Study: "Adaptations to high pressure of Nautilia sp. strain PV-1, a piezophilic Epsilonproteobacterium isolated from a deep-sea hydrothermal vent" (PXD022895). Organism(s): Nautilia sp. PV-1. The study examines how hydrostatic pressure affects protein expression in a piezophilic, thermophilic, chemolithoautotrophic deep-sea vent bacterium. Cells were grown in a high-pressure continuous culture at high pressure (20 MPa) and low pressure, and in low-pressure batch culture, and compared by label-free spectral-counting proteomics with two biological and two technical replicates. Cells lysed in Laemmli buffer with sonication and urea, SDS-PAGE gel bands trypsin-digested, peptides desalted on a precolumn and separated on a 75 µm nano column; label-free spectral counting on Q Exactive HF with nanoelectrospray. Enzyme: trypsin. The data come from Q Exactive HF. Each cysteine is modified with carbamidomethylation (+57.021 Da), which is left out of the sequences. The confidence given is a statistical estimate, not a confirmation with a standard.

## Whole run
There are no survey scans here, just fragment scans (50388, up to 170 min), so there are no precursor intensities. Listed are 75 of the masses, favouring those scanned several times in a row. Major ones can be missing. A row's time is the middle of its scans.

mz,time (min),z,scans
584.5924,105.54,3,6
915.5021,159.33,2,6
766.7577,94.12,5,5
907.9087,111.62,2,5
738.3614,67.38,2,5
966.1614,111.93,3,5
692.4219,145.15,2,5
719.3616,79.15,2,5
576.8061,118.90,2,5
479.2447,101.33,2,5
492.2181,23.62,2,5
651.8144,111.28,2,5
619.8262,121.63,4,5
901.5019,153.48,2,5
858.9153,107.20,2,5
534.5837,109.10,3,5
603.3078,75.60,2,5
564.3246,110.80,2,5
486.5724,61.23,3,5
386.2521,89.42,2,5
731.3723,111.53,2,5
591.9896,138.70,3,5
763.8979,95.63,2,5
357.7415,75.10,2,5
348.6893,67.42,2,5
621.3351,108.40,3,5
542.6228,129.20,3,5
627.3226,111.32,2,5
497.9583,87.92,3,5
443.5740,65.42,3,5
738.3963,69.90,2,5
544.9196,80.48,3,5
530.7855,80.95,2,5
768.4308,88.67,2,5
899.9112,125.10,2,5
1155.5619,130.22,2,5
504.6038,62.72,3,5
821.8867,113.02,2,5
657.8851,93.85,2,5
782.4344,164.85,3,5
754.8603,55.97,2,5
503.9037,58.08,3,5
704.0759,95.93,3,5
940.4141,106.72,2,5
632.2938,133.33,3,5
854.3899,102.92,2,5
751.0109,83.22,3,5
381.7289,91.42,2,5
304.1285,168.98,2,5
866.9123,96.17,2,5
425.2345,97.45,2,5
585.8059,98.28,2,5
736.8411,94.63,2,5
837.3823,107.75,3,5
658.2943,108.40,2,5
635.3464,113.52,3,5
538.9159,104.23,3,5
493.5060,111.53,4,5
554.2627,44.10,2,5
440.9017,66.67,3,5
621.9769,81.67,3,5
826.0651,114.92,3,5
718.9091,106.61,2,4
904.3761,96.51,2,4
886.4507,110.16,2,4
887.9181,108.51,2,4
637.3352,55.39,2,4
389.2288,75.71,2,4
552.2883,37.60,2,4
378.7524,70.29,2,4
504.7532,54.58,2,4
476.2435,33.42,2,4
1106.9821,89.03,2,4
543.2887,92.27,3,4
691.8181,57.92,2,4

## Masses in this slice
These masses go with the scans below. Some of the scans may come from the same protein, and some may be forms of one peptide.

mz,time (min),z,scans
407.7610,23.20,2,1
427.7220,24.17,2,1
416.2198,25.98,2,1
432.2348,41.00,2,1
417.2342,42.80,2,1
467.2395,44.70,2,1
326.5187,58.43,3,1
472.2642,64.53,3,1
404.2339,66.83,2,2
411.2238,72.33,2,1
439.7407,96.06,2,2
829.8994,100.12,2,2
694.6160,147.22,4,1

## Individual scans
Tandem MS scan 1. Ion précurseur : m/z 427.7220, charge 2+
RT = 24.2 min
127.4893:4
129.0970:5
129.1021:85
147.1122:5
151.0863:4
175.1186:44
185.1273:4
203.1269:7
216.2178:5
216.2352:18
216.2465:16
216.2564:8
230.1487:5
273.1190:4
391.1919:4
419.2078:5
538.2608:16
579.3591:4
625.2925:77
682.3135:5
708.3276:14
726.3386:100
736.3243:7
Fragment ions:
175.12,y1
230.15,b2
273.12,y2-NH3
391.19,y3
419.21,prec-NH3(2+)
538.26,y4
625.29,y5
708.33,y6-H2O
726.34,y6
Proposed peptides:
  KTSFTDR (prob. 99%)
Protein: TPR repeat protein (NAMH_0329, B9L7Z4, Nautilia profundicola)

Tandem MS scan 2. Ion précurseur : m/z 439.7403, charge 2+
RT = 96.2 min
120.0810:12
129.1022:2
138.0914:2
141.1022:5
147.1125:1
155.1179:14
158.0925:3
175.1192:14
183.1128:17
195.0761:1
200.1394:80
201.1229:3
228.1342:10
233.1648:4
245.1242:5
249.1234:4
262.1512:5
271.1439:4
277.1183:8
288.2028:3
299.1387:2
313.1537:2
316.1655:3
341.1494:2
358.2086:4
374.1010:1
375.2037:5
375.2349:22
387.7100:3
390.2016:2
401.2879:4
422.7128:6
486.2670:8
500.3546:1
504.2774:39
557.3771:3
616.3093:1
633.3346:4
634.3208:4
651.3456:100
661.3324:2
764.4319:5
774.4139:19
Fragment ions:
120.08,imm F
158.09,y1-NH3
175.12,y1
183.11,LS-H2O internal
200.14,a2
201.12,LS internal
228.13,b2
245.12,y2-NH3
249.12,FE-CO internal
262.15,y2
277.12,FE internal
358.21,y3-NH3
375.20,b3
375.23,y3
390.20,LFE internal
486.27,y4-H2O
504.28,y4
633.33,y5-H2O
634.32,y5-NH3
651.35,y5
764.43,y6
Proposed peptides:
  NLFELSR (prob. 99%)
Protein: Acetyl-coenzyme A carboxylase carboxyl transferase subunit alpha (accA, B9L7W0, Nautilia profundicola)

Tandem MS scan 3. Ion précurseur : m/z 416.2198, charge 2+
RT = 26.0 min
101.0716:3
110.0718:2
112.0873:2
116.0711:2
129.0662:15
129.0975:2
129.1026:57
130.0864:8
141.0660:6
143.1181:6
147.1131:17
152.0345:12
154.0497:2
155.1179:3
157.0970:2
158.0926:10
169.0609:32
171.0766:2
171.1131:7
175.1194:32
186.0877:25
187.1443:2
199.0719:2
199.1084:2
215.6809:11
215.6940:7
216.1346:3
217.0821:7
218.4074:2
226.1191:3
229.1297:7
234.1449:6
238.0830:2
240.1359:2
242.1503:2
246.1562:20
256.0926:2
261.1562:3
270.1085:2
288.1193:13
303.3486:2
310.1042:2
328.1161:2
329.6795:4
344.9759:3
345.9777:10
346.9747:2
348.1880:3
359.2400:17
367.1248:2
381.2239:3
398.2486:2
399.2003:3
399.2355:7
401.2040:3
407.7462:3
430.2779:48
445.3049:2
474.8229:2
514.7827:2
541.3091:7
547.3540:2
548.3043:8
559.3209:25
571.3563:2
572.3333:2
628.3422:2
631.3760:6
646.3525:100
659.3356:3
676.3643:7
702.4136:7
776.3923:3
Fragment ions:
101.07,imm Q
112.09,imm R-NH3
158.09,a2
169.06,b2-NH3
175.12,y1
186.09,b2
199.07,SE-H2O internal
217.08,SE internal
229.13,y2-NH3
246.16,y2
256.09,b3-NH3
270.11,SEA-H2O internal
288.12,SEA internal
359.24,y3
401.20,SEAI internal
430.28,y4
541.31,y5-H2O
559.32,y5
628.34,y6-H2O
646.35,y6
Proposed peptides:
  GQSEAIAR (prob. 99%)
Protein: Acetyl-coenzyme A carboxylase carboxyl transferase subunit alpha (accA, B9L7W0, Nautilia profundicola)

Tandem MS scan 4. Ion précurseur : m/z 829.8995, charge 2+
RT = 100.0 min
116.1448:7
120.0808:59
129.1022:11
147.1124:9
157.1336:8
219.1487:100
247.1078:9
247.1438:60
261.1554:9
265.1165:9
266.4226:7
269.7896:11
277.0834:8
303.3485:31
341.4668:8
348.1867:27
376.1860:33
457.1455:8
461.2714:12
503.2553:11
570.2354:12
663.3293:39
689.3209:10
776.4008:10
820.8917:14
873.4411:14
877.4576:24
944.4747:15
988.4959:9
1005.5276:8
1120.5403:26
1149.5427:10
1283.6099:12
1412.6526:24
Fragment ions:
120.08,imm F
129.10,y1-H2O
147.11,y1
219.15,a2
247.14,b2
261.16,y2
348.19,y3
376.19,b3
461.27,y4
663.33,y6
820.89,prec-H2O(2+)
877.46,y8
988.50,y9-NH3
1005.53,y9
1120.54,y10
1283.61,y11
1412.65,y12
Proposed peptides:
  FVEYDQTISDLSNK (prob. 99%)
Protein: TPR repeat protein (NAMH_0329, B9L7Z4, Nautilia profundicola)

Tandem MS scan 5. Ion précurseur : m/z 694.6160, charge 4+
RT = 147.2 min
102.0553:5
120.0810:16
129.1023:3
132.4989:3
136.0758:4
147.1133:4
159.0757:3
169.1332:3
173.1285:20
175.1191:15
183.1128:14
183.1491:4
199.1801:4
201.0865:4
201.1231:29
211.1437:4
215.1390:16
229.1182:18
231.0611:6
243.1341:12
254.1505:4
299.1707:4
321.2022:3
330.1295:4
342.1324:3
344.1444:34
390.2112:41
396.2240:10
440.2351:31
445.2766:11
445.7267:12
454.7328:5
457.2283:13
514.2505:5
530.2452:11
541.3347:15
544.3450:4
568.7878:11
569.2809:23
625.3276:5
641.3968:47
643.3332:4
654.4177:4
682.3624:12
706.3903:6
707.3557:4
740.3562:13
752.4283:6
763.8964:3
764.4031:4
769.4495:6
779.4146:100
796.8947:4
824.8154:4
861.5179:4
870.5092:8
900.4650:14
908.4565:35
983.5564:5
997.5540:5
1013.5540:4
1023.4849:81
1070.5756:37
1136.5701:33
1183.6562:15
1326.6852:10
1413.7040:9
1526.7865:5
Fragment ions:
102.06,imm E
159.08,SA internal
173.13,a2
175.12,y1
183.11,b2-H2O
183.15,PL-CO internal
201.09,AE internal
201.12,b2
211.14,PL internal
215.14,EL-CO internal
229.12,ID internal
231.06,DD internal
243.13,EL internal
254.15,b3-H2O
330.13,AEE internal
344.14,IDD internal
390.21,y7(2+)
440.24,y4
445.73,y8-H2O(2+)
454.73,y8(2+)
457.23,LIDD internal
530.25,b5
568.79,y10(2+)
569.28,y5
625.33,y11(2+)
643.33,b6
682.36,y6
706.39,b13(2+)
740.36,y13(2+)
763.90,b14(2+)
764.40,b14(2+) isotope
779.41,y7
796.89,y14(2+)
900.47,b8
908.46,y8
1013.55,b9
1023.48,y9
1070.58,b10
1136.57,y10
1183.66,b11
1526.79,b14
Proposed peptides:
  ISAEELKELGLIDDIIDEPLEGAHR (prob. 99%)
Protein: Acetyl-coenzyme A carboxylase carboxyl transferase subunit alpha (accA, B9L7W0, Nautilia profundicola)

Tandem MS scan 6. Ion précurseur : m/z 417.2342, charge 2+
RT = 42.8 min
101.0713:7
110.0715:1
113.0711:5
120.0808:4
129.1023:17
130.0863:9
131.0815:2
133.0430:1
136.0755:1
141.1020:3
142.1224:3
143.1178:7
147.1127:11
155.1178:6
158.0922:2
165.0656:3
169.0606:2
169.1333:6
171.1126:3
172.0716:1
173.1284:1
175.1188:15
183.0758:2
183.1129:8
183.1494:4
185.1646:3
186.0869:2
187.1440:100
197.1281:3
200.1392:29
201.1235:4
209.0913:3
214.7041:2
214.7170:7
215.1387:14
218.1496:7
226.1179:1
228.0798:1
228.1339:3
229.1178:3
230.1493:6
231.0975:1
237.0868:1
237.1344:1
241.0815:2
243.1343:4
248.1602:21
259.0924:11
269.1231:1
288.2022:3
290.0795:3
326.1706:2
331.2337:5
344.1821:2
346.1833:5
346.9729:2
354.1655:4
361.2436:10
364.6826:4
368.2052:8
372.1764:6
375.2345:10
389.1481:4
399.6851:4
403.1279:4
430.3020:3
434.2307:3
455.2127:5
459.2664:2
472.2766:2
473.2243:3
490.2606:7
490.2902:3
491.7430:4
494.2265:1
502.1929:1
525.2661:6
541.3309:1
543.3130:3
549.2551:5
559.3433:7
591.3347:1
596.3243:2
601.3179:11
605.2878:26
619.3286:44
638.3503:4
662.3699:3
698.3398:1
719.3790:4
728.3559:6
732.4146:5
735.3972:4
Fragment ions:
129.10,y1-H2O
130.09,y1-NH3
147.11,y1
187.14,a2
197.13,b2-H2O
215.14,b2
230.15,y2-H2O
231.10,EE-CO internal
237.13,y4-NH3(2+)
241.08,EE-H2O internal
243.13,IE internal
248.16,y2
259.09,EE internal
326.17,b3-H2O
344.18,b3
354.17,IEE-H2O internal
361.24,y3
372.18,IEE internal
455.21,b4-H2O
472.28,y4-H2O
473.22,b4
490.29,y4
601.32,y5-H2O
619.33,y5
732.41,y6
Proposed peptides:
  TIEEITK (prob. 99%)
Protein: TPR repeat protein (NAMH_0329, B9L7Z4, Nautilia profundicola)

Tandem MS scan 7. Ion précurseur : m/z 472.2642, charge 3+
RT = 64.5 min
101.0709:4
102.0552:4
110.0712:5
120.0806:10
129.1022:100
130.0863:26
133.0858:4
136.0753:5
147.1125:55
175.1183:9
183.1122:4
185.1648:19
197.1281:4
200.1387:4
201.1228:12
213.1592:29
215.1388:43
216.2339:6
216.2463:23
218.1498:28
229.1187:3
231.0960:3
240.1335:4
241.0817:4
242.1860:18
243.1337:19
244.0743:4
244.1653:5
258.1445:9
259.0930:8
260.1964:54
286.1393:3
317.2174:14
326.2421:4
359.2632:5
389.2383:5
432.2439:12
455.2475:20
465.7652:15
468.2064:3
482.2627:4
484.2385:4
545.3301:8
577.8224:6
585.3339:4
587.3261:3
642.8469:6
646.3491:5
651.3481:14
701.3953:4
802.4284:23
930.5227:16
Fragment ions:
101.07,imm Q
102.06,imm E
129.10,y1-H2O
130.09,y1-NH3
147.11,y1
200.14,y2-H2O
201.12,y2-NH3
215.14,a2
218.15,y2
229.12,ID internal
231.10,EE-CO internal
240.13,KE-H2O internal
241.08,EE-H2O internal
242.19,LK internal
243.13,b2
258.14,KE internal
259.09,EE internal
286.14,DVA internal
317.22,y3
432.24,y4
465.77,y8(2+)
545.33,y5
577.82,y10-H2O(2+)
651.35,y11(2+)
802.43,y7
930.52,y8
Proposed peptides:
  IEELKEQIDVAK (prob. 99%)
Protein: Acetyl-coenzyme A carboxylase carboxyl transferase subunit alpha (accA, B9L7W0, Nautilia profundicola)

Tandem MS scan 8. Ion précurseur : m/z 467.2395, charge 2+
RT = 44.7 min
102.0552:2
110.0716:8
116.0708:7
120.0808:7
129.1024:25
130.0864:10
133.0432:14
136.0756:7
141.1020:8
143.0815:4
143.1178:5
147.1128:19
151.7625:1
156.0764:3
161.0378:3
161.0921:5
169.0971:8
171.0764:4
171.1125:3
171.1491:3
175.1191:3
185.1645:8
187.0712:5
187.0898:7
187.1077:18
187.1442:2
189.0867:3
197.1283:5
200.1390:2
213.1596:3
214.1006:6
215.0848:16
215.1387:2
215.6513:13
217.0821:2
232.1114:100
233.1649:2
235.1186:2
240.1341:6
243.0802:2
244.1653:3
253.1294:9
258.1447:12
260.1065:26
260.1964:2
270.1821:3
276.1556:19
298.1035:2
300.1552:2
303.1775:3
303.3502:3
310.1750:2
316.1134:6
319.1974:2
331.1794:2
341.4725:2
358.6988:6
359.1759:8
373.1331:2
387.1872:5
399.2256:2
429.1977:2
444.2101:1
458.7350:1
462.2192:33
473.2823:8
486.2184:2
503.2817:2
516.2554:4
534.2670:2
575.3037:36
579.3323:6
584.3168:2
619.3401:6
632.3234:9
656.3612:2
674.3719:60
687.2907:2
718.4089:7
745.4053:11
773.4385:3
Fragment ions:
102.06,imm E
129.10,y1-H2O
130.09,y1-NH3
133.04,a1
143.12,IG-CO internal
147.11,y1
171.11,IG internal
185.16,VI-CO internal
187.07,GE internal
213.16,VI internal
232.11,a2
258.14,y2-H2O
260.11,b2
270.18,VIG internal
276.16,y2
298.10,GEE-H2O internal
300.16,IGE internal
316.11,GEE internal
331.18,a3
359.18,b3
387.19,y3-H2O
399.23,VIGE internal
429.20,IGEE internal
444.21,y4-H2O
462.22,y4
575.30,y5
656.36,y6-H2O
674.37,y6
773.44,y7
Proposed peptides:
  CVVIGEEK (prob. 99%)
Protein: Acetyl-coenzyme A carboxylase carboxyl transferase subunit alpha (accA, B9L7W0, Nautilia profundicola)

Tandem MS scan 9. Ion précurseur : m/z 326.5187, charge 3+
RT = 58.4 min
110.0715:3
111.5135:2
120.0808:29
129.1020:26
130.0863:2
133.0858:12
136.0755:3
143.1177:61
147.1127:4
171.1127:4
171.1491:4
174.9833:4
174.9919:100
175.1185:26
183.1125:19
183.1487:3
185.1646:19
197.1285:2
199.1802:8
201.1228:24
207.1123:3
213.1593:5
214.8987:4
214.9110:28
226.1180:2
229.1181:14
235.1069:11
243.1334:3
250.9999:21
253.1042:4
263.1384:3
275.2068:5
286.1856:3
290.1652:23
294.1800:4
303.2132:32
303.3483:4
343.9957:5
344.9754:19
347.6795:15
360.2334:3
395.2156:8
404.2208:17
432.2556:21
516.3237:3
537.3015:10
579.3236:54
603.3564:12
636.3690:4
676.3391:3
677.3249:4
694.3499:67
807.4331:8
Fragment ions:
120.08,imm F
143.12,a2
171.11,b2
175.12,y1
185.16,VL-CO internal
201.12,LD-CO internal
213.16,VL internal
229.12,LD internal
286.19,y2-NH3
290.17,y4(2+)
303.21,y2
347.68,y5(2+)
395.22,y6-H2O(2+)
404.22,y6(2+)
432.26,y3
579.32,y4
676.34,y5-H2O
677.32,y5-NH3
694.35,y5
807.43,y6
Proposed peptides:
  AVLDFEKR (prob. 99%)
Protein: Acetyl-coenzyme A carboxylase carboxyl transferase subunit alpha (accA, B9L7W0, Nautilia profundicola)

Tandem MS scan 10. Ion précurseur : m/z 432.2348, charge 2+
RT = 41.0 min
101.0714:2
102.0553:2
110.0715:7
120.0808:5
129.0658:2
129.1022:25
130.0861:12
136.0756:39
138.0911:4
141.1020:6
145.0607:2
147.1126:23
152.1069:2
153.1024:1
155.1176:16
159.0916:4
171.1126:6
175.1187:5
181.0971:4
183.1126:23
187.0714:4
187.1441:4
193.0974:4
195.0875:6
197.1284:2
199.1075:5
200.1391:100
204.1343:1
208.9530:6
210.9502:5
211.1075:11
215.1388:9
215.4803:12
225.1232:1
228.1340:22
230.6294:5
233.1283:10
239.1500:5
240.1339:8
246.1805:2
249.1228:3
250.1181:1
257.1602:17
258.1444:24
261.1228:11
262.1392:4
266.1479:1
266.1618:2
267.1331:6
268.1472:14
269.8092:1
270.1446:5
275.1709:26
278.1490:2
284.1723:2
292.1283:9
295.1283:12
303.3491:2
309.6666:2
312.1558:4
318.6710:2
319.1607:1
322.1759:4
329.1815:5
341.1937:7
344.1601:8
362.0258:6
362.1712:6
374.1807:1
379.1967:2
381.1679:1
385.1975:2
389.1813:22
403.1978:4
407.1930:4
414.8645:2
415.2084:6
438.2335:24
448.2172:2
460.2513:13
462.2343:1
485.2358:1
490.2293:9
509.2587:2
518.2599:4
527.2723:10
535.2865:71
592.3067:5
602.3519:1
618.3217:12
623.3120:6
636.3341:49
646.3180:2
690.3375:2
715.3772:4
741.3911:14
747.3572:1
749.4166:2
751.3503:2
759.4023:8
Fragment ions:
101.07,imm Q
129.10,y1-H2O
130.09,y1-NH3
136.08,imm Y
147.11,y1
171.11,TP-CO internal
181.10,TP-H2O internal
187.14,LT-CO internal
197.13,LT-H2O internal
199.11,TP internal
200.14,a2
211.11,b2-NH3
215.14,LT internal
228.13,b2
233.13,PY-CO internal
257.16,y2-H2O
258.14,y2-NH3
261.12,PY internal
268.15,y4(2+)
275.17,y2
292.13,YQ internal
309.67,y5-H2O(2+)
312.16,b3-NH3
318.67,y5(2+)
329.18,b3
344.16,TPY-H2O internal
362.17,TPY internal
389.18,PYQ internal
438.23,y3
490.23,TPYQ internal
518.26,y4-NH3
535.29,y4
618.32,y5-H2O
636.33,y5
749.42,y6
Proposed peptides:
  NLTPYQK (prob. 95%)
Protein: Acetyl-coenzyme A carboxylase carboxyl transferase subunit alpha (accA, B9L7W0, Nautilia profundicola)

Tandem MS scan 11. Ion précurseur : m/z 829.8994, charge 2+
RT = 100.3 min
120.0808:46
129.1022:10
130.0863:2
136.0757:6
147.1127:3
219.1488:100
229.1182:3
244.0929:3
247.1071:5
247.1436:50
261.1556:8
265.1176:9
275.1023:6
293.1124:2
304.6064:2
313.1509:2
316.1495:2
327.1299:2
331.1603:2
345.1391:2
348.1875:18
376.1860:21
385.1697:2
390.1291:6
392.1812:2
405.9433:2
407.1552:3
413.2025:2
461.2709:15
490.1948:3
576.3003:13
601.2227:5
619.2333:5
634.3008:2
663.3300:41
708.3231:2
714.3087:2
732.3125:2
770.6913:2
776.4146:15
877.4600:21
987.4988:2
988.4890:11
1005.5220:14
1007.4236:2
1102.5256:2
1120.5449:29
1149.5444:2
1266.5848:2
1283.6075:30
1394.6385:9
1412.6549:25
Same precursor as scan 4 and at about the same time. The peaks in common include scan 4's y3, y4, y6, y8, y9, y10, y11 and y12.
Fragment ions:
120.08,imm F
129.10,y1-H2O
130.09,y1-NH3
136.08,imm Y
147.11,y1
219.15,a2
229.12,VE internal
244.09,DQ internal
247.14,b2
261.16,y2
265.12,EY-CO internal
275.10,EY-H2O internal
293.11,EY internal
316.15,ISD internal
327.13,DQT-H2O internal
331.16,y3-NH3
345.14,DQT internal
348.19,y3
376.19,b3
392.18,VEY internal
407.16,YDQ internal
461.27,y4
576.30,y5
663.33,y6
776.41,y7
877.46,y8
988.49,y9-NH3
1005.52,y9
1120.54,y10
1266.58,y11-NH3
1283.61,y11
1394.64,y12-H2O
1412.65,y12
Proposed peptides:
  FVEYDQTISDLSNK (prob. 99%)
Protein: TPR repeat protein (NAMH_0329, B9L7Z4, Nautilia profundicola)

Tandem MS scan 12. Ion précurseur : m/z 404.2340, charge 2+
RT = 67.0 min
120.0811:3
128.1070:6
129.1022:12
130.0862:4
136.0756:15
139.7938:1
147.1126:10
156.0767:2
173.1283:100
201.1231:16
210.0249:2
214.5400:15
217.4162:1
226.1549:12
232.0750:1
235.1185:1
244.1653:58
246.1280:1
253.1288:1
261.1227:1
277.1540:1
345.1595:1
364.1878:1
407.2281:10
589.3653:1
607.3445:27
Fragment ions:
129.10,y1-H2O
130.09,y1-NH3
136.08,imm Y
147.11,y1
173.13,a2
201.12,b2
226.15,y2-H2O
244.17,y2
261.12,YP internal
277.15,LY internal
364.19,SLY internal
407.23,y3
607.34,y5
Proposed peptides:
  SISLYPK (prob. 65%)
Protein: TPR repeat protein (NAMH_0329, B9L7Z4, Nautilia profundicola), if the peptide is right

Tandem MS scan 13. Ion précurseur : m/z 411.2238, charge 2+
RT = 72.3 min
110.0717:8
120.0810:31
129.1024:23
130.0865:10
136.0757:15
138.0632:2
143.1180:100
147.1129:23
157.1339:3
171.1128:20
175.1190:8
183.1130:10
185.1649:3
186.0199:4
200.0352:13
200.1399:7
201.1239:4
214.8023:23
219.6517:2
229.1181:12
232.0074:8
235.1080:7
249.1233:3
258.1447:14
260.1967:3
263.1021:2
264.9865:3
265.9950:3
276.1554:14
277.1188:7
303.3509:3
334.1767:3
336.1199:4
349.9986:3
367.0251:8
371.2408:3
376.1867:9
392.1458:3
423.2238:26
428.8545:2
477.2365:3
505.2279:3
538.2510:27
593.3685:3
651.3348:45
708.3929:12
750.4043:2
Against scan 9, this peptide measures about 156.10 Da lighter. Recurring here: scan 9's b2. Moved by the same mass: that scan's y2 to 147.11 (y1 here), y3 to 276.16 (y2 here), y4 to 423.22 (y3 here), y5 to 538.25 (y4 here), y6 to 651.33 (y5 here).
Fragment ions:
120.08,imm F
129.10,y1-H2O
130.09,y1-NH3
143.12,a2
147.11,y1
171.11,b2
201.12,LD-CO internal
229.12,LD internal
235.11,DF-CO internal
249.12,FE-CO internal
258.14,y2-H2O
263.10,DF internal
276.16,y2
277.12,FE internal
376.19,LDF internal
392.15,DFE internal
423.22,y3
505.23,LDFE internal
538.25,y4
651.33,y5
750.40,y6
Proposed peptides:
  AVLDFEK (prob. 99%)
Protein: Acetyl-coenzyme A carboxylase carboxyl transferase subunit alpha (accA, B9L7W0, Nautilia profundicola)

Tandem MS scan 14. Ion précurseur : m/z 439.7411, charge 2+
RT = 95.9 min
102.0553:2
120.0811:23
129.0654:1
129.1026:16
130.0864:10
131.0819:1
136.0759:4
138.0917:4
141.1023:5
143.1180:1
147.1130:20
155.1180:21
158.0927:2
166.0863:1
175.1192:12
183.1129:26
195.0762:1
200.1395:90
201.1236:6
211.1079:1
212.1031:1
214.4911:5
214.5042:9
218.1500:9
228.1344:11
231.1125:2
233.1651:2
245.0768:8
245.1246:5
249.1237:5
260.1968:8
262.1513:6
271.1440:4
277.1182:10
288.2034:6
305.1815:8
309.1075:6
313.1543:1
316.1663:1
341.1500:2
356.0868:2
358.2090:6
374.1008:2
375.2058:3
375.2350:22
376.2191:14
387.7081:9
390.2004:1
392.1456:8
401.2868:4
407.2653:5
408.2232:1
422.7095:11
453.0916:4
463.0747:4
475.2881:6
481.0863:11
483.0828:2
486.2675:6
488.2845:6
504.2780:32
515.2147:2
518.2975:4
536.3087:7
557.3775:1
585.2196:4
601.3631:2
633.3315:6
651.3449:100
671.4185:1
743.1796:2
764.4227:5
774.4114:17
The same precursor as scan 2 and at about the same time. Recurring here: that scan's b2, b3, y1, y2, y3, y4 and y5.
Fragment ions:
102.06,imm E
120.08,imm F
158.09,y1-NH3
175.12,y1
183.11,LS-H2O internal
200.14,a2
201.12,LS internal
211.11,b2-NH3
228.13,b2
245.12,y2-NH3
249.12,FE-CO internal
262.15,y2
277.12,FE internal
358.21,y3-NH3
375.21,b3
375.24,y3
390.20,LFE internal
486.27,y4-H2O
504.28,y4
633.33,y5-H2O
651.34,y5
Proposed peptides:
  NLFELSR (prob. 99%)
Protein: Acetyl-coenzyme A carboxylase carboxyl transferase subunit alpha (accA, B9L7W0, Nautilia profundicola)

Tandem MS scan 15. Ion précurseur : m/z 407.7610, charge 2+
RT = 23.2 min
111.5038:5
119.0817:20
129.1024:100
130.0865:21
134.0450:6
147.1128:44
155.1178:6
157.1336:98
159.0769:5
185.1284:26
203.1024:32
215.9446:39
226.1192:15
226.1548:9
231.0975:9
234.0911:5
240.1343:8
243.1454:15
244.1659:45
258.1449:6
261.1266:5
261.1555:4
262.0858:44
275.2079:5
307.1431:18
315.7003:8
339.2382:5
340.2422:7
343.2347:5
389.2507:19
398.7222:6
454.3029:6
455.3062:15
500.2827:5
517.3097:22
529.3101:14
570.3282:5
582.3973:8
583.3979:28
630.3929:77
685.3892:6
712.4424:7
Fragment ions:
129.10,y1-H2O
130.09,y1-NH3
147.11,y1
157.13,a2
185.13,b2
275.21,y2
315.70,y5(2+)
389.25,y3
500.28,y4-NH3
517.31,y4
630.39,y5
Proposed peptides:
  AILQNKK (prob. 98%)
Protein: TPR repeat protein (NAMH_0329, B9L7Z4, Nautilia profundicola)

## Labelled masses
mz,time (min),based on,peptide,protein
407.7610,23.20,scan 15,AILQNKK,TPR repeat protein (B9L7Z4)
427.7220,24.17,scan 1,KTSFTDR,TPR repeat protein (B9L7Z4)
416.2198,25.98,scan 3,GQSEAIAR,accA
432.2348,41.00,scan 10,NLTPYQK,accA
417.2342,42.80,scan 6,TIEEITK,TPR repeat protein (B9L7Z4)
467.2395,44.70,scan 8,CVVIGEEK,accA
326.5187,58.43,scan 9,AVLDFEKR,accA
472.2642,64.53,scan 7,IEELKEQIDVAK,accA
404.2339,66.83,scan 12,SISLYPK (uncertain),"TPR repeat protein (B9L7Z4), if the peptide is right"
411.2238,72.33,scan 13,AVLDFEK,accA
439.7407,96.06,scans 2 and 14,NLFELSR,accA
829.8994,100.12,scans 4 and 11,FVEYDQTISDLSNK,TPR repeat protein (B9L7Z4)
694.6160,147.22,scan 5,ISAEELKELGLIDDIIDEPLEGAHR,accA

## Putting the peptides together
- Scans 1, 4, 6, 11 and 15: 4 peptides of TPR repeat protein (NAMH_0329, B9L7Z4, Nautilia profundicola). These scans cover residues 38-44, 71-84, 141-147 and 246-252 of its 297 residues. Scan 12 may belong here too.
- Scans 2, 3, 5, 7, 8, 9, 10, 13 and 14: 8 peptides of Acetyl-coenzyme A carboxylase carboxyl transferase subunit alpha (accA, B9L7W0, Nautilia profundicola). These scans cover residues 2-21, 46-52, 102-109, 165-179 and 242-266 of its 311 residues.